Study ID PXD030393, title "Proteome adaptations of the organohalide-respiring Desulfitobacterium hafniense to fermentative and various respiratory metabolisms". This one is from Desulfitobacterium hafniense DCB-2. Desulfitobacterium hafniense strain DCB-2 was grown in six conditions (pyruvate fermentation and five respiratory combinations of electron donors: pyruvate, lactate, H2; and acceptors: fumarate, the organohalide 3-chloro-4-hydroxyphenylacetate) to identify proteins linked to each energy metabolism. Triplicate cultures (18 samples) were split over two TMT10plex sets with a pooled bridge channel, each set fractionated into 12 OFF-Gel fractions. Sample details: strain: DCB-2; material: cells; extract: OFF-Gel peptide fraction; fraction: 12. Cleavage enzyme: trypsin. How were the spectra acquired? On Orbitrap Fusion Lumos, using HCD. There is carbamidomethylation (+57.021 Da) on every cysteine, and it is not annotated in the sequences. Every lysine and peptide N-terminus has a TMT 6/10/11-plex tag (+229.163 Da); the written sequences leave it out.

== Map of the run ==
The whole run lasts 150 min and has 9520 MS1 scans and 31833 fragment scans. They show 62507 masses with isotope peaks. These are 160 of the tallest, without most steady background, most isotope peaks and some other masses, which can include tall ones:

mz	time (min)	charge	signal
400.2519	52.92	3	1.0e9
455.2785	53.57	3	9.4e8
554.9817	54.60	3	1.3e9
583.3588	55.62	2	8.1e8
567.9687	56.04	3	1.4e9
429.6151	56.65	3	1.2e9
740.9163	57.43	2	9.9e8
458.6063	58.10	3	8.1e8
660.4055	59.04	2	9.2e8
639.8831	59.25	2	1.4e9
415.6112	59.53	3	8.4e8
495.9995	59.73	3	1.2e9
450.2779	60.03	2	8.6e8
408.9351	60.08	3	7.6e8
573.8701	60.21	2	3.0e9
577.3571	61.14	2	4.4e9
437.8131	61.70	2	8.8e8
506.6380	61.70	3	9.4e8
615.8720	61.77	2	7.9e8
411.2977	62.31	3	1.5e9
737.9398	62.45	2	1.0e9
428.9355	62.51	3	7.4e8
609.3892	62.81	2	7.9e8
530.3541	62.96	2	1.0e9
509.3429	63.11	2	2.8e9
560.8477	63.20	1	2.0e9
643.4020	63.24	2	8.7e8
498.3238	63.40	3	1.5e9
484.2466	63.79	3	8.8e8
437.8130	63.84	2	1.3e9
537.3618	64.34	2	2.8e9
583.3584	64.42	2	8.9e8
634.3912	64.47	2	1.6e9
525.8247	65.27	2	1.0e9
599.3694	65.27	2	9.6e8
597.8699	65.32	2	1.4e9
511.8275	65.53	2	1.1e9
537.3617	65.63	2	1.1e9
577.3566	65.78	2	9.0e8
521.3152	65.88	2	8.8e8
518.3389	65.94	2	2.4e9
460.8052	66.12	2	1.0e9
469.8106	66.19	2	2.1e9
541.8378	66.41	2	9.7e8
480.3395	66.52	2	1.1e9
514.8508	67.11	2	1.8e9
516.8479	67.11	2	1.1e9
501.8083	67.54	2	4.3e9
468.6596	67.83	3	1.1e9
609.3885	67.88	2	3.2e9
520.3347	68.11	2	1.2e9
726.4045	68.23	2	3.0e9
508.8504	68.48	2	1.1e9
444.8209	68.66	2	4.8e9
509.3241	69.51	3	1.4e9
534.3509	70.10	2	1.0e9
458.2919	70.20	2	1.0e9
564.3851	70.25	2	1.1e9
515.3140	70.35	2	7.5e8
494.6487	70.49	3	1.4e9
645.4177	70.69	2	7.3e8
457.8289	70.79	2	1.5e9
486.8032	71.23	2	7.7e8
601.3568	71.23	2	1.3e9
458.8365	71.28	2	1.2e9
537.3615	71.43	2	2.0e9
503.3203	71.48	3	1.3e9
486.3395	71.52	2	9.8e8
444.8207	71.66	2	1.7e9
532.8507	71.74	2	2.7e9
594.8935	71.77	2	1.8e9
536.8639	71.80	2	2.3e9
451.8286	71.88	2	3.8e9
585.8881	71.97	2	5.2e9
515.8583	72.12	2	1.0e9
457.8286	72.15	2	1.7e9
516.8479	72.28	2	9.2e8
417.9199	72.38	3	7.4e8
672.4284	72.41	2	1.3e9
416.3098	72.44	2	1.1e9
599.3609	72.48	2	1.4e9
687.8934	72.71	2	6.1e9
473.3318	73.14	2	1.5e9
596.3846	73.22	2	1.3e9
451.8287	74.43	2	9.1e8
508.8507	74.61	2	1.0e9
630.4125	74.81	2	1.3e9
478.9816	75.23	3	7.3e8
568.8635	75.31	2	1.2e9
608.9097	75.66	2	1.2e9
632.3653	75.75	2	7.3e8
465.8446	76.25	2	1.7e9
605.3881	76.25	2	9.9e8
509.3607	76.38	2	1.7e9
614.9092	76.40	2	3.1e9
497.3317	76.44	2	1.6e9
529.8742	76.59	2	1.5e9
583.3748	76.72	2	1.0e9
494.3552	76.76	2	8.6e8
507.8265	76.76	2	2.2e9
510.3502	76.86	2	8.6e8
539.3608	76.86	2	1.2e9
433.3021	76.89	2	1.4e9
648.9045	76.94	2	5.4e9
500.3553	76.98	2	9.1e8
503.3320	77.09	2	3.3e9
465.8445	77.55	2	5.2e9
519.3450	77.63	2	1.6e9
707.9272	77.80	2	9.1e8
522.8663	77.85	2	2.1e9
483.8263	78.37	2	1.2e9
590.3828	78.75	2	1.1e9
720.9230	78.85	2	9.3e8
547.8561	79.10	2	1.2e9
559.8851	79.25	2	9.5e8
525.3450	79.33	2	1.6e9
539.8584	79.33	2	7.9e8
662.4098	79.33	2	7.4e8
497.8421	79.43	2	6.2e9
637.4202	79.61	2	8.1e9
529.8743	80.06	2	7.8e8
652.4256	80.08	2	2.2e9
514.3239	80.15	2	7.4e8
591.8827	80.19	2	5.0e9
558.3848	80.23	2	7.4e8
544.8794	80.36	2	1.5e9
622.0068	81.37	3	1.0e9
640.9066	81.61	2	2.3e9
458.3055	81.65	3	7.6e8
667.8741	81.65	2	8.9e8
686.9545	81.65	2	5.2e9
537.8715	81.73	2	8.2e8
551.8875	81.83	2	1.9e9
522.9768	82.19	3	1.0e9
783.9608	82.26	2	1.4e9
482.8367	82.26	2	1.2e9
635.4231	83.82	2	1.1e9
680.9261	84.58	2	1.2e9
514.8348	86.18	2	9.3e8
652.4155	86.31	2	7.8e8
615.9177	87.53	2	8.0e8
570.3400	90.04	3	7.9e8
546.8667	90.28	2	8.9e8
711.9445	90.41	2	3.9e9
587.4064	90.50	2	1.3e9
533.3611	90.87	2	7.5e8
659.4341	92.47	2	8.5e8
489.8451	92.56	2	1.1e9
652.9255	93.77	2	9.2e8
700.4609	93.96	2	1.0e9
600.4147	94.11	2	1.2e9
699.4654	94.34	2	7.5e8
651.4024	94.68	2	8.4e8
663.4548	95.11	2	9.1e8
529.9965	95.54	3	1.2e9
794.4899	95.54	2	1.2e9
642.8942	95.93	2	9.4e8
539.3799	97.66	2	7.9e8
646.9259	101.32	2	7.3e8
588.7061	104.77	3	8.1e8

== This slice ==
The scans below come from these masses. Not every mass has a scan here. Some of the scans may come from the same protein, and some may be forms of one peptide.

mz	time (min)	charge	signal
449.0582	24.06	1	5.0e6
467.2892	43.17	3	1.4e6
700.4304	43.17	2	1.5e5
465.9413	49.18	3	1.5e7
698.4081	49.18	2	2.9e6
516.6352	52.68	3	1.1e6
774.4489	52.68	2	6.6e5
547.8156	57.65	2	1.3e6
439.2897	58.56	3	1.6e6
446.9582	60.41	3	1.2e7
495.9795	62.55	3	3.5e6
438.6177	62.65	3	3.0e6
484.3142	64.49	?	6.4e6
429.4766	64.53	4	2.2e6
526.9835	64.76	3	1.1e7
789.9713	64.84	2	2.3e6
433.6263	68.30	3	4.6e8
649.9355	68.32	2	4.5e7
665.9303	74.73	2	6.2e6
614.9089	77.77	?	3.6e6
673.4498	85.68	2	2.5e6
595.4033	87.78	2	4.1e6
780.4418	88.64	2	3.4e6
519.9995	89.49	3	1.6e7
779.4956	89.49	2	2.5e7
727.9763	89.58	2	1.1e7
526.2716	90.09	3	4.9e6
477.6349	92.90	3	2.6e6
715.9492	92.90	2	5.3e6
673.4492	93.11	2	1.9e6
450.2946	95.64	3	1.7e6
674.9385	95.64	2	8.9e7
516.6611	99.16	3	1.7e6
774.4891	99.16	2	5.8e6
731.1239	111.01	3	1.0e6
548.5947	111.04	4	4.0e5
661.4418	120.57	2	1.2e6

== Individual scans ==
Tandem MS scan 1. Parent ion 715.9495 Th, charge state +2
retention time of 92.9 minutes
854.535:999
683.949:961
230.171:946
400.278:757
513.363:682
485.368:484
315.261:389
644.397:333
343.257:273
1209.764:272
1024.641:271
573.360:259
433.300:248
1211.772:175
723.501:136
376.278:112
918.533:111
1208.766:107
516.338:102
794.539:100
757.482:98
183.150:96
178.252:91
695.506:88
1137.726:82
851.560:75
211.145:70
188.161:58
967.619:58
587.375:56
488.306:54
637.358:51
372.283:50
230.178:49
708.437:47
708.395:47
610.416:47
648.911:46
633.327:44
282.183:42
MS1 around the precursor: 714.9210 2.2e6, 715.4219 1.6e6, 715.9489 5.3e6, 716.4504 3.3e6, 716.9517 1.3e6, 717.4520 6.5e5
Peak assignments: 854.535 [y_7-64] | 683.949 [prec-64^2] | 230.171 [tag ion] | 400.278 [b_2] | 513.363 [b_3] | 485.368 [a_3] | 315.261 [a_1] | 644.397 [y_5-64] | 343.257 [b_1] | 1024.641 [y_9-64] | 573.360 [y_4-64] | 433.300 [y_2] | 723.501 [b_5] | 376.278 [y_1] | 918.533 [y_7] | 516.338 [y_3-64] | 794.539 [b_6] | 757.482 [y_6-64] | 695.506 [a_5] | 851.560 [b_7] | 967.619 [y_8-64] | 637.358 [y_4] | 372.283 [a_2] | 708.395 [y_5] | 610.416 [b_4] | 282.183 [int(PLA)]
Sequences that fit:
1. IGLPLAGM(+15.99)GK [almost certain]
Protein: Xanthine dehydrogenase (Dhaf_3138, B8G0A0)

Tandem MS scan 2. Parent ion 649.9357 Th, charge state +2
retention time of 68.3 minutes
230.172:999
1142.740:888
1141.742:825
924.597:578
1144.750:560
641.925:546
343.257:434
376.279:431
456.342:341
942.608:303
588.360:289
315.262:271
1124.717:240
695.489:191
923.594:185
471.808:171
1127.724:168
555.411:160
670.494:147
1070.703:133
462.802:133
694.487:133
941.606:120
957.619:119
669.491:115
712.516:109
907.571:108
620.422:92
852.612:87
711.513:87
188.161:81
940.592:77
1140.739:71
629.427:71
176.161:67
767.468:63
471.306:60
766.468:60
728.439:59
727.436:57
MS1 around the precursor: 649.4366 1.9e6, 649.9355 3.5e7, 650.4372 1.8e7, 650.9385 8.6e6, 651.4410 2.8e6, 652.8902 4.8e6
Peak assignments: 230.172 [tag ion] | 343.257 [b_1] | 376.279 [y_1] | 456.342 [b_2] | 588.360 [y_3] | 315.262 [a_1] | 923.594 [b_6] | 555.411 [b_3] | 694.487 [b_4-17] | 711.513 [b_4] | 727.436 [y_4-17]
Sequences that fit:
1. IIVRPDK [almost certain]
Protein: Ribonuclease Y (rny, Q24W62)

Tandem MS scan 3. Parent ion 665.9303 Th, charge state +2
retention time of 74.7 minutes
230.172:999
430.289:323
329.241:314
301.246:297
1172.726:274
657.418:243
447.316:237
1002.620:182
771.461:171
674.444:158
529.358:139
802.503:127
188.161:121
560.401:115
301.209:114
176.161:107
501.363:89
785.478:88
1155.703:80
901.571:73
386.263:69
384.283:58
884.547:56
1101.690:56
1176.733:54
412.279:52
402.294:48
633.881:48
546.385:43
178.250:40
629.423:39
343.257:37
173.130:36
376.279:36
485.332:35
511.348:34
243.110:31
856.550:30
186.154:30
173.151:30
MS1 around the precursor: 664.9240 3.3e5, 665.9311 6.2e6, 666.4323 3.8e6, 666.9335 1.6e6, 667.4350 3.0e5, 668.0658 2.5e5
Peak assignments: 230.172 [tag ion] | 430.289 [b_2] | 329.241 [b_1] | 301.246 [a_1] | 657.418 [prec-17^2] | 1002.620 [y_7] | 771.461 [b_5] | 529.358 [b_3] | 802.503 [y_5] | 560.401 [y_3] | 501.363 [a_3] | 785.478 [y_5-17] | 901.571 [y_6] | 884.547 [y_6-17] | 412.279 [b_2-18] | 402.294 [a_2] | 376.279 [y_1] | 511.348 [b_3-18] | 243.110 [int(NQ)]
Sequences that fit:
1. VTVNQALK [about even]
2. VTVNQLAK [less likely]
3. VTVQNALK [less likely]
Two adjacent residues could be the other way round.
Protein: Transcriptional regulator, Crp/Fnr family (Dhaf_1724, B8FPV6), if the peptide is right

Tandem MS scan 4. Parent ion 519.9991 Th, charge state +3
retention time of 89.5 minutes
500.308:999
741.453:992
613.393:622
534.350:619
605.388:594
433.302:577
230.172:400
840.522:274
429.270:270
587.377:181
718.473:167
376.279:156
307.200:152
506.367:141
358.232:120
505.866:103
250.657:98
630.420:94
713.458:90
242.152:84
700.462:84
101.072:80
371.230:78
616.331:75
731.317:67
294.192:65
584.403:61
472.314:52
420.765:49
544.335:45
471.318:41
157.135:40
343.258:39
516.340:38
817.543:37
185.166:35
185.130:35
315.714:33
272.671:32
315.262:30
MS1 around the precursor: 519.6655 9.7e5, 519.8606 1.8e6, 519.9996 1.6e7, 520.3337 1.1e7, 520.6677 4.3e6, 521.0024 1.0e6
Peak assignments: 500.308 [b_3] | 741.453 [b_5] | 613.393 [b_4] | 534.350 [y_3] | 605.388 [y_4] | 433.302 [y_2] | 230.172 [tag ion] | 840.522 [b_6] | 429.270 [b_2] | 587.377 [y_4-18] | 718.473 [y_5] | 376.279 [y_1] | 358.232 [b_1] | 713.458 [a_5] | 242.152 [int(LQ)] | 700.462 [y_5-18] | 101.072 [Q immonium] | 294.192 [y_4-18^2] | 472.314 [a_3] | 157.135 [int(AL-28)] | 516.340 [y_3-18] | 817.543 [y_6] | 185.130 [int(AL)]
Sequences that fit:
1. QAALQVLATGK [almost certain]
Protein: Xanthine dehydrogenase (Dhaf_3138, B8G0A0)

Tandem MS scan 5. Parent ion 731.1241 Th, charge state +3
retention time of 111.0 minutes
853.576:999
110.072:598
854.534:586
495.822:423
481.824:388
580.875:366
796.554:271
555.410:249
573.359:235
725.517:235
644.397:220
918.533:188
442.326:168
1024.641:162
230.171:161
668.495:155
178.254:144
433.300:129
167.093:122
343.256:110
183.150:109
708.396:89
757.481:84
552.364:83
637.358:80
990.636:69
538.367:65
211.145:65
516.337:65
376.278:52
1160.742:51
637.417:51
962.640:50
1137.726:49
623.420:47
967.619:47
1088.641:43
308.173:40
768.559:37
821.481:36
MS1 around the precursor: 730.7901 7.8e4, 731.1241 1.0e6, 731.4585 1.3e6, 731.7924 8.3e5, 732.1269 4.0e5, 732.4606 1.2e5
Against scan 1, this peptide measures about 760.47 Da heavier. Shared peaks include scan 1's b_1, y_1, y_2, y_4, y_5 and y_7. Moved by the same mass: scan 1's b_2 to 1160.742 (b_10 here).
Peak assignments: 853.576 [b_7] | 110.072 [H immonium] | 854.534 [y_7-64] | 495.822 [b_8^2] | 580.875 [b_10^2] | 796.554 [b_6] | 555.410 [b_3] | 573.359 [y_4-64] | 725.517 [b_5] | 644.397 [y_5-64] | 918.533 [y_7] | 442.326 [b_2] | 1024.641 [y_9-64] | 230.171 [tag ion] | 668.495 [b_4] | 433.300 [y_2] | 343.256 [b_1] | 183.150 [int(LP-28)] | 708.396 [y_5] | 757.481 [y_6-64] | 552.364 [b_9^2] | 637.358 [y_4] | 990.636 [b_8] | 211.145 [int(LP)] | 516.337 [y_3-64] | 376.278 [y_1] | 1160.742 [b_10] | 637.417 [b_11^2] | 962.640 [a_8] | 1137.726 [y_10-64] | 967.619 [y_8-64] | 1088.641 [y_9] | 308.173 [int(GHI)] | 768.559 [a_6] | 821.481 [y_6]
Sequences that fit:
1. LVILGAGHIGLPLAGM(+15.99)GK [almost certain]
Protein: Xanthine dehydrogenase (Dhaf_3138, B8G0A0)

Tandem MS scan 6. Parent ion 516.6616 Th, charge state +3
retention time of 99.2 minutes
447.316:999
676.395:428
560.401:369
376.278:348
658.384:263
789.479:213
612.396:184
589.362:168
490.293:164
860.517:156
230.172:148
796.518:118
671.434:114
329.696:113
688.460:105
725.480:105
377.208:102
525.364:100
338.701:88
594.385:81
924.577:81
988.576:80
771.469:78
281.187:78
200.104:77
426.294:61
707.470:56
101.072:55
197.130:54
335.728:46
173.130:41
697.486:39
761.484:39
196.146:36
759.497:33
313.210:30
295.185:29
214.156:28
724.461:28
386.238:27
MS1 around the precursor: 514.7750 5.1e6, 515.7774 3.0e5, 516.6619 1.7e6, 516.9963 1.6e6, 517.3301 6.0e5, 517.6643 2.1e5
Peak assignments: 447.316 [y_2] | 676.395 [b_4] | 560.401 [y_3] | 376.278 [y_1] | 658.384 [b_4-18] | 789.479 [b_5] | 612.396 [b_4-64] | 589.362 [b_3] | 490.293 [b_2] | 860.517 [b_6] | 230.172 [tag ion] | 796.518 [b_6-64] | 671.434 [y_4-17] | 688.460 [y_4] | 725.480 [b_5-64] | 377.208 [b_1] | 525.364 [b_3-64] | 924.577 [b_7-64] | 988.576 [b_7] | 771.469 [b_5-18] | 200.104 [int(AQ)] | 426.294 [b_2-64] | 101.072 [Q immonium] | 761.484 [a_5] | 759.497 [y_5]
Sequences that fit:
1. M(+15.99)LVSLAQIAK [almost certain]
Protein: Transcriptional regulator, AbrB family (Dhaf_0598, B8FV18)

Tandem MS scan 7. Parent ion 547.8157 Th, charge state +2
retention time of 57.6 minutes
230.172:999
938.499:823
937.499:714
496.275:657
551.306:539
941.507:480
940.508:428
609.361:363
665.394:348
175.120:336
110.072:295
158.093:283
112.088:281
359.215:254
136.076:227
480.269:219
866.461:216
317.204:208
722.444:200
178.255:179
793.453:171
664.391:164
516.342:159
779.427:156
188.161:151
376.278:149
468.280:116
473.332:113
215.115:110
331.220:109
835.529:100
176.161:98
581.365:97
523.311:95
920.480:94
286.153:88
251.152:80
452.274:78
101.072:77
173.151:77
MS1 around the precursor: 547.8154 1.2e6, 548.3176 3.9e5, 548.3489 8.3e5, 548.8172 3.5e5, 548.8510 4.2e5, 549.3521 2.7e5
Peak assignments: 230.172 [tag ion] | 551.306 [b_3] | 175.120 [y_1] | 158.093 [y_1-17] | 112.088 [R-17 immonium] | 136.076 [Y immonium] | 480.269 [b_2] | 317.204 [b_1] | 664.391 [b_4] | 215.115 [y_2-17] | 523.311 [a_3] | 286.153 [y_3-17] | 452.274 [a_2] | 101.072 [Q immonium]
Sequences that fit:
1. SYAIQAGR [almost certain]
Protein: Ribonuclease Y (rny, Q24W62)

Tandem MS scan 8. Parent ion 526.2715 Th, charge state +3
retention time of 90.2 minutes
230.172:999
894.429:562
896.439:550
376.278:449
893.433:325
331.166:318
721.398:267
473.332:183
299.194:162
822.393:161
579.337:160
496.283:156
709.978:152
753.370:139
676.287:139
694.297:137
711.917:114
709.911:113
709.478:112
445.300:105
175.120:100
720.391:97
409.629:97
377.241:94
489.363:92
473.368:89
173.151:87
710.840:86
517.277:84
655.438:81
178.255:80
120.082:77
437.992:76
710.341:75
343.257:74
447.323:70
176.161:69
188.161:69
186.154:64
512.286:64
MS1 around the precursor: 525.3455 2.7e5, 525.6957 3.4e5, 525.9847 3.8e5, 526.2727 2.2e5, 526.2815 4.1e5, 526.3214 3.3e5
Peak assignments: no assignments
Sequences that fit: unknown

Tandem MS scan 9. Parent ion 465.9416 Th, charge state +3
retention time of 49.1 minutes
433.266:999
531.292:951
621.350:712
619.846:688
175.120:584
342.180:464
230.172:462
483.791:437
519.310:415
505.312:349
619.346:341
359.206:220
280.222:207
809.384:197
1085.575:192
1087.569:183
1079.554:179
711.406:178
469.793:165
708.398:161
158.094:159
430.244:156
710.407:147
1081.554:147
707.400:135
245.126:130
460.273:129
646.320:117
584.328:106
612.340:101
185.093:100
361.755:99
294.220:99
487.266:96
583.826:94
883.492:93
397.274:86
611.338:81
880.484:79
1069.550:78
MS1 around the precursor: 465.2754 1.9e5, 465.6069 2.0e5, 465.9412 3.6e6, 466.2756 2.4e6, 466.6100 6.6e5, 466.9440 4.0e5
Peak assignments: 433.266 [b_3^2] | 531.292 [y_5] | 175.120 [y_1] | 342.180 [y_3-17] | 230.172 [tag ion] | 483.791 [b_4^2] | 519.310 [b_5^2] | 359.206 [y_3] | 809.384 [y_7] | 158.094 [y_1-17] | 430.244 [y_4] | 245.126 [y_2-17] | 646.320 [y_6] | 185.093 [int(PS)] | 294.220 [b_1^2]
Sequences that fit:
1. KYDTAPSR [almost certain]
Protein: Stage 0 sporulation protein A homolog (Dhaf_3021, B8FZY3)

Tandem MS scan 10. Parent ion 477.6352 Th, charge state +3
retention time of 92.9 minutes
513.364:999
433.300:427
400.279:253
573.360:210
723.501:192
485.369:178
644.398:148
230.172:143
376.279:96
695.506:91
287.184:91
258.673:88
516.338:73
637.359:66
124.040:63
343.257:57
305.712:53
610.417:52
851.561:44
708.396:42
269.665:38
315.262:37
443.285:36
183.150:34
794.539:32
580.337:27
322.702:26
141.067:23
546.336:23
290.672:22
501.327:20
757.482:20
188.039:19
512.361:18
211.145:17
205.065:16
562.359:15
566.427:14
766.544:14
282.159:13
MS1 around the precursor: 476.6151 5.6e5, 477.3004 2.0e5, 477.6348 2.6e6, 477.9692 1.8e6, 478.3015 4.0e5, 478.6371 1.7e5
Same neutral mass as scan 1, in a different charge state and at about the same time. The peaks in common include scan 1's b_4, b_5, b_6, b_7, y_1, y_2, y_4 and y_5.
Peak assignments: 513.364 [b_3] | 433.300 [y_2] | 400.279 [b_2] | 573.360 [y_4-64] | 723.501 [b_5] | 485.369 [a_3] | 644.398 [y_5-64] | 230.172 [tag ion] | 376.279 [y_1] | 695.506 [a_5] | 258.673 [y_3-64^2] | 516.338 [y_3-64] | 637.359 [y_4] | 343.257 [b_1] | 610.417 [b_4] | 851.561 [b_7] | 708.396 [y_5] | 315.262 [a_1] | 183.150 [int(LP-28)] | 794.539 [b_6] | 580.337 [y_3] | 290.672 [y_3^2] | 757.482 [y_6-64] | 211.145 [int(LP)] | 205.065 [int(GM(+15.99))] | 766.544 [a_6] | 282.159 [y_3-17^2]
Sequences that fit:
1. IGLPLAGM(+15.99)GK [almost certain]
Protein: Xanthine dehydrogenase (Dhaf_3138, B8G0A0)

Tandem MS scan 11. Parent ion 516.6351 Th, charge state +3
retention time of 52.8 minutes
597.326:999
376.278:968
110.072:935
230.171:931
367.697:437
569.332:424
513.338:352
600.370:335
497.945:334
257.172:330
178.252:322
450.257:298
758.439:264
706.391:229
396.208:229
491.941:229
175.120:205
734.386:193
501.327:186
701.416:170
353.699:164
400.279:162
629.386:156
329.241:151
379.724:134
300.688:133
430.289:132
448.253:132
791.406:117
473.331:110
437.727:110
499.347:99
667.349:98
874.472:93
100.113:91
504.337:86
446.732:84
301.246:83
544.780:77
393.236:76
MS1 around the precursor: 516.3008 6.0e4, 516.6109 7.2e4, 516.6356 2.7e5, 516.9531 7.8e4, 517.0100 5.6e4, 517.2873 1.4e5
Peak assignments: 376.278 [y_1] | 230.171 [tag ion] | 501.327 [b_3] | 629.386 [b_4] | 430.289 [b_2] | 473.331 [a_3] | 504.337 [y_2]
Sequences that fit:
1. TVAQSPSGSQK [almost certain]
Protein: Transcriptional regulator, Crp/Fnr family (Dhaf_1724, B8FPV6)

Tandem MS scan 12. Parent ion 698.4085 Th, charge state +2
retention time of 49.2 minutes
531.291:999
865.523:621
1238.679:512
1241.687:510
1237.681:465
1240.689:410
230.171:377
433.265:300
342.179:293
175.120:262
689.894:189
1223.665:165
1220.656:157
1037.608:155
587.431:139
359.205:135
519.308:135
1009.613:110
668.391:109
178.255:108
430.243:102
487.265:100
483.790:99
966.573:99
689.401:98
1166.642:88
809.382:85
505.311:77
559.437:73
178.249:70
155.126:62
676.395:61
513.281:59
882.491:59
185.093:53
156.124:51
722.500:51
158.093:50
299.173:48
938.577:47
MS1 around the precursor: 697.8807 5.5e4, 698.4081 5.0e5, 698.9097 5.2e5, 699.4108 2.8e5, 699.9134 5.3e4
Same neutral mass as scan 9, in a different charge state and at about the same time. Recurring here: scan 9's b_4^2, b_5^2, y_1, y_3, y_4, y_5 and y_7.
Peak assignments: 531.291 [y_5] | 865.523 [b_3] | 230.171 [tag ion] | 342.179 [y_3-17] | 175.120 [y_1] | 689.894 [prec-17^2] | 1037.608 [b_5] | 587.431 [b_1] | 359.205 [y_3] | 519.308 [b_5^2] | 1009.613 [a_5] | 430.243 [y_4] | 483.790 [b_4^2] | 966.573 [b_4] | 689.401 [prec-18^2] | 809.382 [y_7] | 559.437 [a_1] | 513.281 [y_5-18] | 185.093 [int(PS)] | 722.500 [a_2] | 158.093 [y_1-17] | 938.577 [a_4]
Sequences that fit:
1. KYDTAPSR [almost certain]
Protein: Stage 0 sporulation protein A homolog (Dhaf_3021, B8FZY3)

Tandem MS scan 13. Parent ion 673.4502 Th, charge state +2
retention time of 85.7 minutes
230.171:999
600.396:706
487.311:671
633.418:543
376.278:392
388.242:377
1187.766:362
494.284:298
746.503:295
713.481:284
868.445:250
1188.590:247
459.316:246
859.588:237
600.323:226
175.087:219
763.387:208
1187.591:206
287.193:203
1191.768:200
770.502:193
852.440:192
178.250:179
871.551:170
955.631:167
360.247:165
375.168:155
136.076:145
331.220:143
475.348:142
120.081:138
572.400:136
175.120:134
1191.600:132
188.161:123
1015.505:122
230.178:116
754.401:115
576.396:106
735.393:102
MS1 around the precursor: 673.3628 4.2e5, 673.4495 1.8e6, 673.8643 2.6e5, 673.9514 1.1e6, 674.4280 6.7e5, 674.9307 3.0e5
Peak assignments: 230.171 [tag ion] | 600.396 [b_4] | 487.311 [b_3] | 633.418 [y_4] | 376.278 [y_1] | 388.242 [b_2] | 746.503 [y_5] | 713.481 [b_5] | 459.316 [a_3] | 859.588 [y_6] | 287.193 [b_1] | 770.502 [b_6] | 871.551 [b_7] | 360.247 [a_2] | 475.348 [y_2] | 572.400 [a_4] | 576.396 [y_3]
Sequences that fit:
1. GTVLIGTVK [almost certain]
Protein: Cobalamin B12-binding domain protein (Dhaf_2641, B8FW55)

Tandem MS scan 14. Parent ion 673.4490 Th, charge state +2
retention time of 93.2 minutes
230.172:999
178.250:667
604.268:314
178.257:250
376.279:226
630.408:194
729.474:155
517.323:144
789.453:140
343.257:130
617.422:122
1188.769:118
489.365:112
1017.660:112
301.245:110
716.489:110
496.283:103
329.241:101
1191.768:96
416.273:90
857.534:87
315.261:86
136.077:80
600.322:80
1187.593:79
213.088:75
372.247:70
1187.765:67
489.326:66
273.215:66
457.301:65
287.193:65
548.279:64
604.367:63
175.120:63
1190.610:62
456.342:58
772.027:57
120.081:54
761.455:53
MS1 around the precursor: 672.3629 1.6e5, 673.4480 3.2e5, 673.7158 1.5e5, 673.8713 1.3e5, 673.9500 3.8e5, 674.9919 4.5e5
Peak assignments: 230.172 [tag ion] | 376.279 [y_1] | 630.408 [b_4] | 729.474 [b_5] | 517.323 [b_3] | 617.422 [y_3] | 489.365 [y_2] | 1017.660 [y_7] | 301.245 [a_1] | 716.489 [y_4] | 329.241 [b_1] | 416.273 [b_2] | 857.534 [b_6] | 489.326 [a_3] | 457.301 [y_6-17^2]
Sequences that fit:
1. VSTLVQLK [almost certain]
Protein: Stage 0 sporulation protein A homolog (Dhaf_0411, B8G1V5)

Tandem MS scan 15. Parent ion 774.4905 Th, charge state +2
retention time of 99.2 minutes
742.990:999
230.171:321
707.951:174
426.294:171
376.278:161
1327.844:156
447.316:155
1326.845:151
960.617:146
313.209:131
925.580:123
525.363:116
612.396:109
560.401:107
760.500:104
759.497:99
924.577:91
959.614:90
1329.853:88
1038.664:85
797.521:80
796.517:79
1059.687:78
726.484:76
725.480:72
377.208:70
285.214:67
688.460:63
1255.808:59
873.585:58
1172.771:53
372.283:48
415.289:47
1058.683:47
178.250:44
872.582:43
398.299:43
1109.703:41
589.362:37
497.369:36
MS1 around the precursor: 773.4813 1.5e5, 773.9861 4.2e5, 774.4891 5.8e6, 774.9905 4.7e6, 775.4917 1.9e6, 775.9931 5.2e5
Same neutral mass as scan 6, in a different charge state and at about the same time. Shared peaks include that scan's b_1, b_3, y_1, y_2, y_3, y_4 and y_5.
Peak assignments: 230.171 [tag ion] | 426.294 [b_2-64] | 376.278 [y_1] | 447.316 [y_2] | 525.363 [b_3-64] | 612.396 [b_4-64] | 560.401 [y_3] | 759.497 [y_5] | 924.577 [b_7-64] | 959.614 [y_7] | 797.521 [b_6-64 isotope] | 796.517 [b_6-64] | 725.480 [b_5-64] | 377.208 [b_1] | 688.460 [y_4] | 1058.683 [y_8] | 872.582 [y_6] | 589.362 [b_3]
Sequences that fit:
1. M(+15.99)LVSLAQIAK [almost certain]
Protein: Transcriptional regulator, AbrB family (Dhaf_0598, B8FV18)

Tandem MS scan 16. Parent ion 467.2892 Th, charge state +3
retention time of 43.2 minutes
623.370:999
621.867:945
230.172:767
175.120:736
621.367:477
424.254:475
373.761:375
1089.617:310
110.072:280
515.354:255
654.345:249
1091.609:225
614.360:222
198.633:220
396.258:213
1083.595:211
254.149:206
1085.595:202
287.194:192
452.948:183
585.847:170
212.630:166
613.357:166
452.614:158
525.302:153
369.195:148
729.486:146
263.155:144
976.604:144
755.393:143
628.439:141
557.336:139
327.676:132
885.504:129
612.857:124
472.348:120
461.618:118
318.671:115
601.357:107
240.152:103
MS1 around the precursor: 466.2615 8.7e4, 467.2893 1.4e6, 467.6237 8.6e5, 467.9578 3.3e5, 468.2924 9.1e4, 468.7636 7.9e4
Peak assignments: 230.172 [tag ion] | 175.120 [y_1] | 424.254 [b_2] | 373.761 [y_4^2] | 110.072 [H immonium] | 515.354 [y_2-17] | 654.345 [b_4] | 396.258 [a_2] | 254.149 [b_3-18^2] | 287.194 [b_1] | 212.630 [b_2^2] | 525.302 [b_3] | 369.195 [b_5-18^2] | 729.486 [y_4-17] | 263.155 [b_3^2] | 976.604 [y_6] | 755.393 [b_5] | 628.439 [y_3-17] | 557.336 [y_7^2] | 327.676 [b_4^2] | 461.618 [prec-17^3] | 318.671 [b_4-18^2]
Sequences that fit:
1. GHTETLKR [almost certain]
Protein: Stage 0 sporulation protein A homolog (Dhaf_3021, B8FZY3)

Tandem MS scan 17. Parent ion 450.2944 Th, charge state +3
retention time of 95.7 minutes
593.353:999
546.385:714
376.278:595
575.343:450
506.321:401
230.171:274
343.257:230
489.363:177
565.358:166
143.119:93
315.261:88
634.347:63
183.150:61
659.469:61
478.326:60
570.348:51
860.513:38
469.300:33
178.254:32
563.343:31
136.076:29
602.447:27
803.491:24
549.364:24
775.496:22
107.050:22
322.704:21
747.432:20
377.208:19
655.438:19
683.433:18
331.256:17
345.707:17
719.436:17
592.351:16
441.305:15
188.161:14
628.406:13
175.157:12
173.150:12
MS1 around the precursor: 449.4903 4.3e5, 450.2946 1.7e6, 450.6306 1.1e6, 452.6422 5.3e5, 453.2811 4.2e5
Peak assignments: 593.353 [b_3] | 546.385 [y_3] | 376.278 [y_1] | 575.343 [b_3-18] | 506.321 [b_2] | 230.171 [tag ion] | 343.257 [b_1] | 489.363 [y_2] | 565.358 [a_3] | 315.261 [a_1] | 659.469 [y_4] | 478.326 [a_2] | 860.513 [b_6] | 136.076 [Y immonium] | 803.491 [b_5] | 775.496 [a_5]
Sequences that fit:
1. LYSPIGLK [almost certain]
Protein: Xanthine dehydrogenase (Dhaf_3138, B8G0A0)

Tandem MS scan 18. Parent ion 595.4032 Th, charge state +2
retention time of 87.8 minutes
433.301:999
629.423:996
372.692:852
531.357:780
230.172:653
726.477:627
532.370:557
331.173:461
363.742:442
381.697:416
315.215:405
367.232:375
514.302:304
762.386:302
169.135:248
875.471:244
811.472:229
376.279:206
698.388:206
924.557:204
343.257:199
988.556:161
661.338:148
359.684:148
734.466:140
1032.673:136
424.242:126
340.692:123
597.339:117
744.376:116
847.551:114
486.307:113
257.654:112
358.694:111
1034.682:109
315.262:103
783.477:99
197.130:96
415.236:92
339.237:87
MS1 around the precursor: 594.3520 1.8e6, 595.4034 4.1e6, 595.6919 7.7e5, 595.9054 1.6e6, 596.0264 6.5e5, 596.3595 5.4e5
Peak assignments: 433.301 [y_2] | 230.172 [tag ion] | 376.279 [y_1] | 343.257 [b_1] | 734.466 [y_5] | 847.551 [y_6] | 315.262 [a_1]
Sequences that fit:
1. LITSIGK [highly likely]
Protein: Stage 0 sporulation protein A homolog (Dhaf_0411, B8G1V5)
Further peaks fit a co-eluting peptide: HFM(+15.99)TLLAPPVGK/3 at m/z 595.69, with 514.302 [b_2] | 532.370 [y_3] | 629.423 [y_4] | 661.338 [b_3] | 726.477 [y_5] | 762.386 [b_4] | 875.471 [b_5] | 988.556 [b_6]

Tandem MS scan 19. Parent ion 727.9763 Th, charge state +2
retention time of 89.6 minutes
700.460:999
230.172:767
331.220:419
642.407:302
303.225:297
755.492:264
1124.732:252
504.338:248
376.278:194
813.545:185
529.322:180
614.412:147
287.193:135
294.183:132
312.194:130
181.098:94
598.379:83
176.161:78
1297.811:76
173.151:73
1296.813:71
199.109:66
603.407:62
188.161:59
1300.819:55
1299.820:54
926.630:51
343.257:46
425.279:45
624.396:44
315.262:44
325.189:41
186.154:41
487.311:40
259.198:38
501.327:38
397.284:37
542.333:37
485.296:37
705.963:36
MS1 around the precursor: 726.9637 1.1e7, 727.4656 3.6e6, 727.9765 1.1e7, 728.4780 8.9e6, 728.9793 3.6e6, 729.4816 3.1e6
Peak assignments: 700.460 [y_4] | 230.172 [tag ion] | 331.220 [b_1] | 642.407 [b_4] | 303.225 [a_1] | 755.492 [b_5] | 1124.732 [y_8] | 504.338 [y_2] | 376.278 [y_1] | 813.545 [y_5] | 529.322 [b_3] | 614.412 [a_4] | 294.183 [int(PTL-18)] | 312.194 [int(PTL)] | 181.098 [int(PT-18)] | 199.109 [int(PT)] | 603.407 [y_3] | 926.630 [y_6] | 425.279 [int(PTLL)] | 624.396 [b_4-18] | 325.189 [int(PVQ)] | 487.311 [y_2-17] | 501.327 [a_3]
Sequences that fit:
1. TPTLLPVQK [almost certain]
Protein: HipA-like C-terminal domain-containing protein (Dhaf_4948, B8G0K5)

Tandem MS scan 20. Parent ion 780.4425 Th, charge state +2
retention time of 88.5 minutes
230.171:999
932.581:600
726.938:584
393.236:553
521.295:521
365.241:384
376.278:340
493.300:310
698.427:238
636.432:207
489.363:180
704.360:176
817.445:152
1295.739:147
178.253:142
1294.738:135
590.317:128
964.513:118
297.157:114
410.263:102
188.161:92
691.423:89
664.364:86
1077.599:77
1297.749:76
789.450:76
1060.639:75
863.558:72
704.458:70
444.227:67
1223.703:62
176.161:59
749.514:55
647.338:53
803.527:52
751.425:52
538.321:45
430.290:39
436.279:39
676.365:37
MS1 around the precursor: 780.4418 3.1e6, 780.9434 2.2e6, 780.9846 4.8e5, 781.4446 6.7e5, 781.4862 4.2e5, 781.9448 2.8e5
Peak assignments: no assignments
Sequences that fit: unknown

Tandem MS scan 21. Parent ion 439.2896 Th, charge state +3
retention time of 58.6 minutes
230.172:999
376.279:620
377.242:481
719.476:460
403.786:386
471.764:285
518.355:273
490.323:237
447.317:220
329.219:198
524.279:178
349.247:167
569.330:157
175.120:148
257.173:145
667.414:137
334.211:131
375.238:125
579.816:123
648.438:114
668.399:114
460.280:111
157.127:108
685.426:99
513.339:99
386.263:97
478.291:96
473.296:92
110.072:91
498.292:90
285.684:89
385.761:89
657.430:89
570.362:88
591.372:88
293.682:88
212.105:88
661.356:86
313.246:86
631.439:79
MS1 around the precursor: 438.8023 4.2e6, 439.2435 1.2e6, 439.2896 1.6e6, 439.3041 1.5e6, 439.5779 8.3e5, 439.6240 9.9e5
Peak assignments: 230.172 [tag ion] | 376.279 [y_1] | 518.355 [y_3] | 447.317 [y_2] | 569.330 [b_3-17] | 667.414 [b_4-18] | 334.211 [b_4-18^2] | 668.399 [b_4-17] | 685.426 [b_4] | 498.292 [b_2-17] | 657.430 [a_4] | 293.682 [b_3^2] | 631.439 [y_4]
Sequences that fit:
1. REAVIAAK [almost certain]
Protein: Ribonuclease Y (rny, Q24W62)

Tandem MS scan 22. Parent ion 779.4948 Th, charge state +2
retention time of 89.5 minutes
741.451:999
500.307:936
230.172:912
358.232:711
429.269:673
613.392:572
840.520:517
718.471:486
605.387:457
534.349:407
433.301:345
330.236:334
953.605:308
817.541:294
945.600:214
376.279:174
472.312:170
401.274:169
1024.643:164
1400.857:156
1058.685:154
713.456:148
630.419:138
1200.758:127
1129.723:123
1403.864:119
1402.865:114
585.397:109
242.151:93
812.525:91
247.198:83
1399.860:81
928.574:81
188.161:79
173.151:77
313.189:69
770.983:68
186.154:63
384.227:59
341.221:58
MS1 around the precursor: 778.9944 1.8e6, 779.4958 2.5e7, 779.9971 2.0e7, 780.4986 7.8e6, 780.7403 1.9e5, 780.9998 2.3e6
Same neutral mass as scan 4, at another charge and at about the same time. Recurring here: scan 4's b_5, b_6, y_1, y_2, y_3, y_4, y_5 and y_6.
Peak assignments: 741.451 [b_5] | 500.307 [b_3] | 230.172 [tag ion] | 358.232 [b_1] | 429.269 [b_2] | 613.392 [b_4] | 840.520 [b_6] | 718.471 [y_5] | 605.387 [y_4] | 534.349 [y_3] | 433.301 [y_2] | 330.236 [a_1] | 953.605 [b_7] | 817.541 [y_6] | 945.600 [y_7] | 376.279 [y_1] | 472.312 [a_3] | 401.274 [a_2] | 1024.643 [b_8] | 1058.685 [y_8] | 713.456 [a_5] | 1200.758 [y_10] | 1129.723 [y_9] | 585.397 [a_4] | 242.151 [int(LQ)] | 812.525 [a_6] | 928.574 [y_7-17] | 313.189 [int(ALQ)] | 770.983 [prec-17^2] | 384.227 [int(AALQ)] | 341.221 [int(LQV)]
Sequences that fit:
1. QAALQVLATGK [almost certain]
Protein: Xanthine dehydrogenase (Dhaf_3138, B8G0A0)

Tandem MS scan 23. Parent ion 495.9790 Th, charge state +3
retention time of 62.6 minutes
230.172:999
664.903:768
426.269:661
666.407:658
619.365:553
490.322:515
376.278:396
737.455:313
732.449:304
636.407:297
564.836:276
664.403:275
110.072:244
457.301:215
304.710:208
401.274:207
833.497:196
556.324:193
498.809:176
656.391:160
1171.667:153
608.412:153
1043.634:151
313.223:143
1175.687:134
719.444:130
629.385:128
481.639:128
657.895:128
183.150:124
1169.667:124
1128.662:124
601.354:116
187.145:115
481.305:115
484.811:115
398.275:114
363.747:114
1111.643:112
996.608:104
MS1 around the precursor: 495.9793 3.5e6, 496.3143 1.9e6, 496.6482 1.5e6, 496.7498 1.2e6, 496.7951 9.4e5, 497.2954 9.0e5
Peak assignments: 230.172 [tag ion] | 426.269 [b_2-17] | 619.365 [y_3] | 490.322 [y_2] | 376.278 [y_1] | 737.455 [b_5-17] | 732.449 [y_4] | 636.407 [b_4-17] | 833.497 [y_5] | 498.809 [b_7^2] | 1043.634 [y_7] | 601.354 [y_3-18] | 996.608 [b_7]
Sequences that fit:
1. GRPITLENK [almost certain]
Protein: Stage 0 sporulation protein A homolog (Dhaf_0411, B8G1V5)

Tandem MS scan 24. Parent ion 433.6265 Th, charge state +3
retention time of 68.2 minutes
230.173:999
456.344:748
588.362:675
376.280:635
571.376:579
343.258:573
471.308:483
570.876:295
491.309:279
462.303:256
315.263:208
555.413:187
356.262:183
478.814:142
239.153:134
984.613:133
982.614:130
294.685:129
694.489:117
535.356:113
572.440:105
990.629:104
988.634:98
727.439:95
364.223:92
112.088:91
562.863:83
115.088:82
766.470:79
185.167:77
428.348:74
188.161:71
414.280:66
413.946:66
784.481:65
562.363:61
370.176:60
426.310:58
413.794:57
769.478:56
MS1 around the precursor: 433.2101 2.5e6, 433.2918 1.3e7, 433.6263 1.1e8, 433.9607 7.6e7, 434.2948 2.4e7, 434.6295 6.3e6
The same neutral mass as scan 2, at another charge and at about the same time. Recurring here: scan 2's b_1, b_2, b_3, y_1 and y_3.
Peak assignments: 230.173 [tag ion] | 456.344 [b_2] | 588.362 [y_3] | 376.280 [y_1] | 343.258 [b_1] | 491.309 [y_2] | 462.303 [b_6^2] | 315.263 [a_1] | 555.413 [b_3] | 356.262 [b_4^2] | 478.814 [y_6^2] | 294.685 [y_3^2] | 694.489 [b_4-17] | 727.439 [y_4-17] | 364.223 [y_4-17^2] | 112.088 [R-17 immonium] | 428.348 [a_2]
Sequences that fit:
1. IIVRPDK [almost certain]
Protein: Ribonuclease Y (rny, Q24W62)

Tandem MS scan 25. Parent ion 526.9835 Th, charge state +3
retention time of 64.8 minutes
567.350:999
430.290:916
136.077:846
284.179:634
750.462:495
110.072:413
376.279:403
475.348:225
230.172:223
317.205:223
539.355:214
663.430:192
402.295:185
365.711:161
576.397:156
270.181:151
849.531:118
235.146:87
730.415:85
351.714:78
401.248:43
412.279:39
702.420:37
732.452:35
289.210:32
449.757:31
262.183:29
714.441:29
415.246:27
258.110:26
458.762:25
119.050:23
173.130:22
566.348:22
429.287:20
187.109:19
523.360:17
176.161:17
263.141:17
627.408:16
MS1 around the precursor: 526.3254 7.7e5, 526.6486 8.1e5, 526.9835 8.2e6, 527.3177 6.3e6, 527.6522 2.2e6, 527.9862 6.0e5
Peak assignments: 567.350 [b_3] | 430.290 [b_2] | 136.077 [Y immonium] | 284.179 [b_3^2] | 750.462 [y_5] | 110.072 [H immonium] | 376.279 [y_1] | 475.348 [y_2] | 230.172 [tag ion] | 317.205 [b_1] | 539.355 [a_3] | 663.430 [y_4] | 402.295 [a_2] | 365.711 [b_4^2] | 576.397 [y_3] | 849.531 [y_6] | 235.146 [int(YV-28)] | 730.415 [b_4] | 412.279 [b_2-18] | 702.420 [a_4] | 732.452 [y_5-18] | 289.210 [a_1] | 449.757 [b_6-18^2] | 415.246 [b_5^2] | 458.762 [b_6^2] | 187.109 [int(VS)] | 263.141 [int(YV)]
Sequences that fit:
1. SIHYVSSTVK [almost certain]
Protein: Peptidase U32 (Dhaf_3558, B8FQB5)

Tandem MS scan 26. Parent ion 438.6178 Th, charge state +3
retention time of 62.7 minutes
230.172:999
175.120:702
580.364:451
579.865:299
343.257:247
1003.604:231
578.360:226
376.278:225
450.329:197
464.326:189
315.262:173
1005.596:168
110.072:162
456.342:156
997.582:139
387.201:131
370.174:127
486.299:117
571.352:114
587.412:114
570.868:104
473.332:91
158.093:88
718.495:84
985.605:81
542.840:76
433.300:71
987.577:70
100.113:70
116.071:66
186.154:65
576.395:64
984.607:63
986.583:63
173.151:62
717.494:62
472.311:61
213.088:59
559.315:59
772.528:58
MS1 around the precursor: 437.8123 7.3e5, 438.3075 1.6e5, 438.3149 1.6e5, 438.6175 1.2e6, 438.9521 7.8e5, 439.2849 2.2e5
Peak assignments: 230.172 [tag ion] | 175.120 [y_1] | 343.257 [b_1] | 464.326 [b_4^2] | 315.262 [a_1] | 456.342 [b_2] | 387.201 [y_3] | 370.174 [y_3-17] | 486.299 [y_6^2] | 158.093 [y_1-17]
Sequences that fit:
1. IINKPDR [about even]
Protein: Metal dependent phosphohydrolase (Dhaf_4105, B8FTM2), if the peptide is right

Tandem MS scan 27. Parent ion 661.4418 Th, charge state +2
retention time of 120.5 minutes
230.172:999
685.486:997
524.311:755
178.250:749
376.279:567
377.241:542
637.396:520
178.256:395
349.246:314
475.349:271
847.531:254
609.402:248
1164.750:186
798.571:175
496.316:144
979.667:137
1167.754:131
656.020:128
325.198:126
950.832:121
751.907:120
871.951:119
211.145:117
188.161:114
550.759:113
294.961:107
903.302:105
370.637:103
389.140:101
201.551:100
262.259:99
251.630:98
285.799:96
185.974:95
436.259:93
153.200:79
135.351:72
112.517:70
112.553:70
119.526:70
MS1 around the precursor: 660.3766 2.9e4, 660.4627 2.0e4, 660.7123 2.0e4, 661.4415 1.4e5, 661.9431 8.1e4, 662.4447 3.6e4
Peak assignments: 230.172 [tag ion] | 685.486 [y_4] | 524.311 [b_2] | 376.279 [y_1] | 377.241 [b_1] | 637.396 [b_3] | 349.246 [a_1] | 475.349 [y_2] | 847.531 [b_5] | 609.402 [a_3] | 798.571 [y_5] | 496.316 [a_2] | 211.145 [int(LP)]
Sequences that fit:
1. FFLPLVK [almost certain]
Protein: Transcriptional regulator, MerR family (Dhaf_2824, B8FXC9)

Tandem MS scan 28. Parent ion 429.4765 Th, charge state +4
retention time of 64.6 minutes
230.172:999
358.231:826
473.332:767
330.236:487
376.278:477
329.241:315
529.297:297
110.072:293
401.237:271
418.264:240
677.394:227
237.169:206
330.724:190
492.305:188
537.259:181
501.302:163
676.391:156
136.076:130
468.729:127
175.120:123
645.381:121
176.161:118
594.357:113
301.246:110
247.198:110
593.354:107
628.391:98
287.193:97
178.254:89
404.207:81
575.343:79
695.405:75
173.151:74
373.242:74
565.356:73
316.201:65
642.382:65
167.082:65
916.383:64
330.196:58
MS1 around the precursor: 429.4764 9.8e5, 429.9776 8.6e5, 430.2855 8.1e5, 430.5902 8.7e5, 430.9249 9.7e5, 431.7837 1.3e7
Peak assignments: no assignments
Sequences that fit: no reliable match

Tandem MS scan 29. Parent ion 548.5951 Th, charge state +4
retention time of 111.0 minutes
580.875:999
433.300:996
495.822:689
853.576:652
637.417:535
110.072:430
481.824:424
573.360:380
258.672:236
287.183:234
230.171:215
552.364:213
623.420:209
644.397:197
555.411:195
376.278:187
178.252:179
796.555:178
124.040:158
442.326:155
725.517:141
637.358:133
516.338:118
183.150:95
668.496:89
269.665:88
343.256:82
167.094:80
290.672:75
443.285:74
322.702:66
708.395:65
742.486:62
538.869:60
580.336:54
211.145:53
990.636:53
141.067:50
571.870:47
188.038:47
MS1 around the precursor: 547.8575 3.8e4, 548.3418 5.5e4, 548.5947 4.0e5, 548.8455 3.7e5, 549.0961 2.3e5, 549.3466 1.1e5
The same neutral mass as scan 5, in a different charge state and at about the same time. Shared peaks include scan 5's b_8^2, b_9^2, b_10^2, b_11^2, y_1, y_2, y_4 and y_5.
Peak assignments: 580.875 [b_10^2] | 433.300 [y_2] | 495.822 [b_8^2] | 853.576 [b_7] | 637.417 [b_11^2] | 110.072 [H immonium] | 573.360 [y_4-64] | 258.672 [y_3-64^2] | 230.171 [tag ion] | 552.364 [b_9^2] | 644.397 [y_5-64] | 555.411 [b_3] | 376.278 [y_1] | 796.555 [b_6] | 442.326 [b_2] | 725.517 [b_5] | 637.358 [y_4] | 516.338 [y_3-64] | 183.150 [int(LP-28)] | 668.496 [b_4] | 343.256 [b_1] | 290.672 [y_3^2] | 708.395 [y_5] | 742.486 [b_13^2] | 580.336 [y_3] | 211.145 [int(LP)] | 990.636 [b_8] | 571.870 [b_10-18^2]
Sequences that fit:
1. LVILGAGHIGLPLAGM(+15.99)GK [almost certain]
Protein: Xanthine dehydrogenase (Dhaf_3138, B8G0A0)

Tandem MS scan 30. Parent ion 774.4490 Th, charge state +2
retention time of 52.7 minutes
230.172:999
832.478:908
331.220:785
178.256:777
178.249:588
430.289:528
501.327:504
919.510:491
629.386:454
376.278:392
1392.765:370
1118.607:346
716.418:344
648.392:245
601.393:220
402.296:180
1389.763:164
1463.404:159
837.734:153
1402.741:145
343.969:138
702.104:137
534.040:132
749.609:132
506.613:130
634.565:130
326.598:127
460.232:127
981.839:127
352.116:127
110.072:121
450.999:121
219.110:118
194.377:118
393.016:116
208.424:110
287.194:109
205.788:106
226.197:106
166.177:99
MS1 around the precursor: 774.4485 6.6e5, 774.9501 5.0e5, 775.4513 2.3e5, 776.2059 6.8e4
Same neutral mass as scan 11, at another charge and at about the same time. Shared peaks include scan 11's b_2, b_3, b_4 and y_1.
Peak assignments: 230.172 [tag ion] | 832.478 [y_6] | 331.220 [b_1] | 430.289 [b_2] | 501.327 [b_3] | 919.510 [y_7] | 629.386 [b_4] | 376.278 [y_1] | 1118.607 [y_9] | 716.418 [b_5] | 648.392 [y_4] | 601.393 [a_4] | 402.296 [a_2]
Sequences that fit:
1. TVAQSPSGSQK [almost certain]
Protein: Transcriptional regulator, Crp/Fnr family (Dhaf_1724, B8FPV6)

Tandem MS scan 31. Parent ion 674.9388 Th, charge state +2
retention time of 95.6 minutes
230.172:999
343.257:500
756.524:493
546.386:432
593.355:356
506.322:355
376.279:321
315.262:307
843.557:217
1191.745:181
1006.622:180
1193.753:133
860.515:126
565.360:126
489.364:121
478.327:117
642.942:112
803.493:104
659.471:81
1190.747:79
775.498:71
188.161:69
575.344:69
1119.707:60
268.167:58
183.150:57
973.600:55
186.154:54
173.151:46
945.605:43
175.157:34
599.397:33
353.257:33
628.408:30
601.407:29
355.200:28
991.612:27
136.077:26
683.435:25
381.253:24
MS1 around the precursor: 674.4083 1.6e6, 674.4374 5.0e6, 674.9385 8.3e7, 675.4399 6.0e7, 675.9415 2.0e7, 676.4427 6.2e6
The same neutral mass as scan 17, in a different charge state and at about the same time. The peaks in common include scan 17's b_2, b_3, b_5, b_6, y_1, y_2, y_3 and y_4.
Peak assignments: 230.172 [tag ion] | 343.257 [b_1] | 756.524 [y_5] | 546.386 [y_3] | 593.355 [b_3] | 506.322 [b_2] | 376.279 [y_1] | 315.262 [a_1] | 843.557 [y_6] | 1006.622 [y_7] | 860.515 [b_6] | 565.360 [a_3] | 489.364 [y_2] | 478.327 [a_2] | 803.493 [b_5] | 659.471 [y_4] | 775.498 [a_5] | 575.344 [b_3-18] | 268.167 [int(PIG)] | 973.600 [b_7] | 945.605 [a_7] | 355.200 [int(SPIG)] | 136.077 [Y immonium] | 381.253 [int(PIGL)]
Sequences that fit:
1. LYSPIGLK [almost certain]
Protein: Xanthine dehydrogenase (Dhaf_3138, B8G0A0)

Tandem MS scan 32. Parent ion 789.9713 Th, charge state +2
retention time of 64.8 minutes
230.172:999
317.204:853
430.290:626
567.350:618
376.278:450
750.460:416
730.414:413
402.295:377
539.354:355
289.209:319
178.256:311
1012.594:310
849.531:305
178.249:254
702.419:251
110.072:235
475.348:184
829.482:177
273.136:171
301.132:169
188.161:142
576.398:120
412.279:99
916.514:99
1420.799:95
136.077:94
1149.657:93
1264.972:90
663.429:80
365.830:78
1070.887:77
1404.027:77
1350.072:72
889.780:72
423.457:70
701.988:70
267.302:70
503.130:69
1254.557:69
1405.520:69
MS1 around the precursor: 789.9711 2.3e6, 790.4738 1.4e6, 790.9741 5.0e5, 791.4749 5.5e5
Same neutral mass as scan 25, in a different charge state and at about the same time. Recurring here: that scan's b_3, b_4, y_1, y_2, y_3, y_4, y_5 and y_6.
Peak assignments: 230.172 [tag ion] | 317.204 [b_1] | 430.290 [b_2] | 567.350 [b_3] | 376.278 [y_1] | 750.460 [y_5] | 730.414 [b_4] | 402.295 [a_2] | 539.354 [a_3] | 289.209 [a_1] | 1012.594 [y_7] | 849.531 [y_6] | 702.419 [a_4] | 110.072 [H immonium] | 475.348 [y_2] | 829.482 [b_5] | 273.136 [int(HY-28)] | 301.132 [int(HY)] | 576.398 [y_3] | 412.279 [b_2-18] | 916.514 [b_6] | 136.077 [Y immonium] | 1149.657 [y_8] | 663.429 [y_4]
Sequences that fit:
1. SIHYVSSTVK [almost certain]
Protein: Peptidase U32 (Dhaf_3558, B8FQB5)

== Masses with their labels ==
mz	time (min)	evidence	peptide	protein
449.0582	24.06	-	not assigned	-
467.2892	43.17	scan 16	GHTETLKR	Stage 0 sporulation protein A homolog (B8FZY3)
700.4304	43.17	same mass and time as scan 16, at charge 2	GHTETLKR	Stage 0 sporulation protein A homolog (B8FZY3)
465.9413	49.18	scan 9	KYDTAPSR	Stage 0 sporulation protein A homolog (B8FZY3)
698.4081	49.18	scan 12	KYDTAPSR	Stage 0 sporulation protein A homolog (B8FZY3)
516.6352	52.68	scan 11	TVAQSPSGSQK	Transcriptional regulator, Crp/Fnr family (B8FPV6)
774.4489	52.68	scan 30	TVAQSPSGSQK	Transcriptional regulator, Crp/Fnr family (B8FPV6)
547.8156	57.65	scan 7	SYAIQAGR	rny
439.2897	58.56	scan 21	REAVIAAK	rny
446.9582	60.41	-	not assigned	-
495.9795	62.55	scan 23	GRPITLENK	Stage 0 sporulation protein A homolog (B8G1V5)
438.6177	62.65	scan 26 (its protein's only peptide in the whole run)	IINKPDR (uncertain)	Metal dependent phosphohydrolase (B8FTM2), if the peptide is right (rests on one peptide)
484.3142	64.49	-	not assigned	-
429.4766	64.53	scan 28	not assigned	-
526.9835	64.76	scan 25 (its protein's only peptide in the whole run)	SIHYVSSTVK	Peptidase U32 (B8FQB5) (rests on one peptide)
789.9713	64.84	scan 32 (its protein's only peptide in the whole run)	SIHYVSSTVK	Peptidase U32 (B8FQB5) (rests on one peptide)
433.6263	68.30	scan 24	IIVRPDK	rny
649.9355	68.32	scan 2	IIVRPDK	rny
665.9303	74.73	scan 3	VTVNQALK (uncertain)	Transcriptional regulator, Crp/Fnr family (B8FPV6), if the peptide is right
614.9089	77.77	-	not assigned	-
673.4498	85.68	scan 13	GTVLIGTVK	Cobalamin B12-binding domain protein (B8FW55)
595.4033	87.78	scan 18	LITSIGK	Stage 0 sporulation protein A homolog (B8G1V5)
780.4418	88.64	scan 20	not assigned	-
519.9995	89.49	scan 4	QAALQVLATGK	Xanthine dehydrogenase (B8G0A0)
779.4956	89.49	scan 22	QAALQVLATGK	Xanthine dehydrogenase (B8G0A0)
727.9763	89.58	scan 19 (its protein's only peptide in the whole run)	TPTLLPVQK	HipA-like C-terminal domain-containing protein (B8G0K5) (rests on one peptide)
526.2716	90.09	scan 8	not assigned	-
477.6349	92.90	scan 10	IGLPLAGM(+15.99)GK	Xanthine dehydrogenase (B8G0A0)
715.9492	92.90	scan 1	IGLPLAGM(+15.99)GK	Xanthine dehydrogenase (B8G0A0)
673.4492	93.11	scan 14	VSTLVQLK	Stage 0 sporulation protein A homolog (B8G1V5)
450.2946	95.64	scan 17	LYSPIGLK	Xanthine dehydrogenase (B8G0A0)
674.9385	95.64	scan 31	LYSPIGLK	Xanthine dehydrogenase (B8G0A0)
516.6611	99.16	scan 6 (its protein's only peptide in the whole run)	M(+15.99)LVSLAQIAK	Transcriptional regulator, AbrB family (B8FV18) (rests on one peptide)
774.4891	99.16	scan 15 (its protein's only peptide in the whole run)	M(+15.99)LVSLAQIAK	Transcriptional regulator, AbrB family (B8FV18) (rests on one peptide)
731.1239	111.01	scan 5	LVILGAGHIGLPLAGM(+15.99)GK	Xanthine dehydrogenase (B8G0A0)
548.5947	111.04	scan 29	LVILGAGHIGLPLAGM(+15.99)GK	Xanthine dehydrogenase (B8G0A0)
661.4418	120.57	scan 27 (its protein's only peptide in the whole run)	FFLPLVK	Transcriptional regulator, MerR family (B8FXC9) (rests on one peptide)

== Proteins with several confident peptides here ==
- Scans 1, 4, 5, 10, 17, 22, 29 and 31: 4 peptides of Xanthine dehydrogenase (Dhaf_3138, B8G0A0). These scans cover residues 62-72, 212-229 and 330-337 of its 398 residues.
- Scans 2, 7, 21 and 24: 3 peptides of Ribonuclease Y (rny, Q24W62). These scans cover residues 67-74, 465-472 and 476-482 of its 524 residues.
- Scans 9, 12 and 16: 2 peptides of Stage 0 sporulation protein A homolog (Dhaf_3021, B8FZY3). These scans cover residues 201-208 and 224-231 of its 264 residues.
- Scans 14, 18 and 23: 3 peptides of Stage 0 sporulation protein A homolog (Dhaf_0411, B8G1V5). These scans cover residues 474-480, 526-534 and 804-811 of its 1018 residues.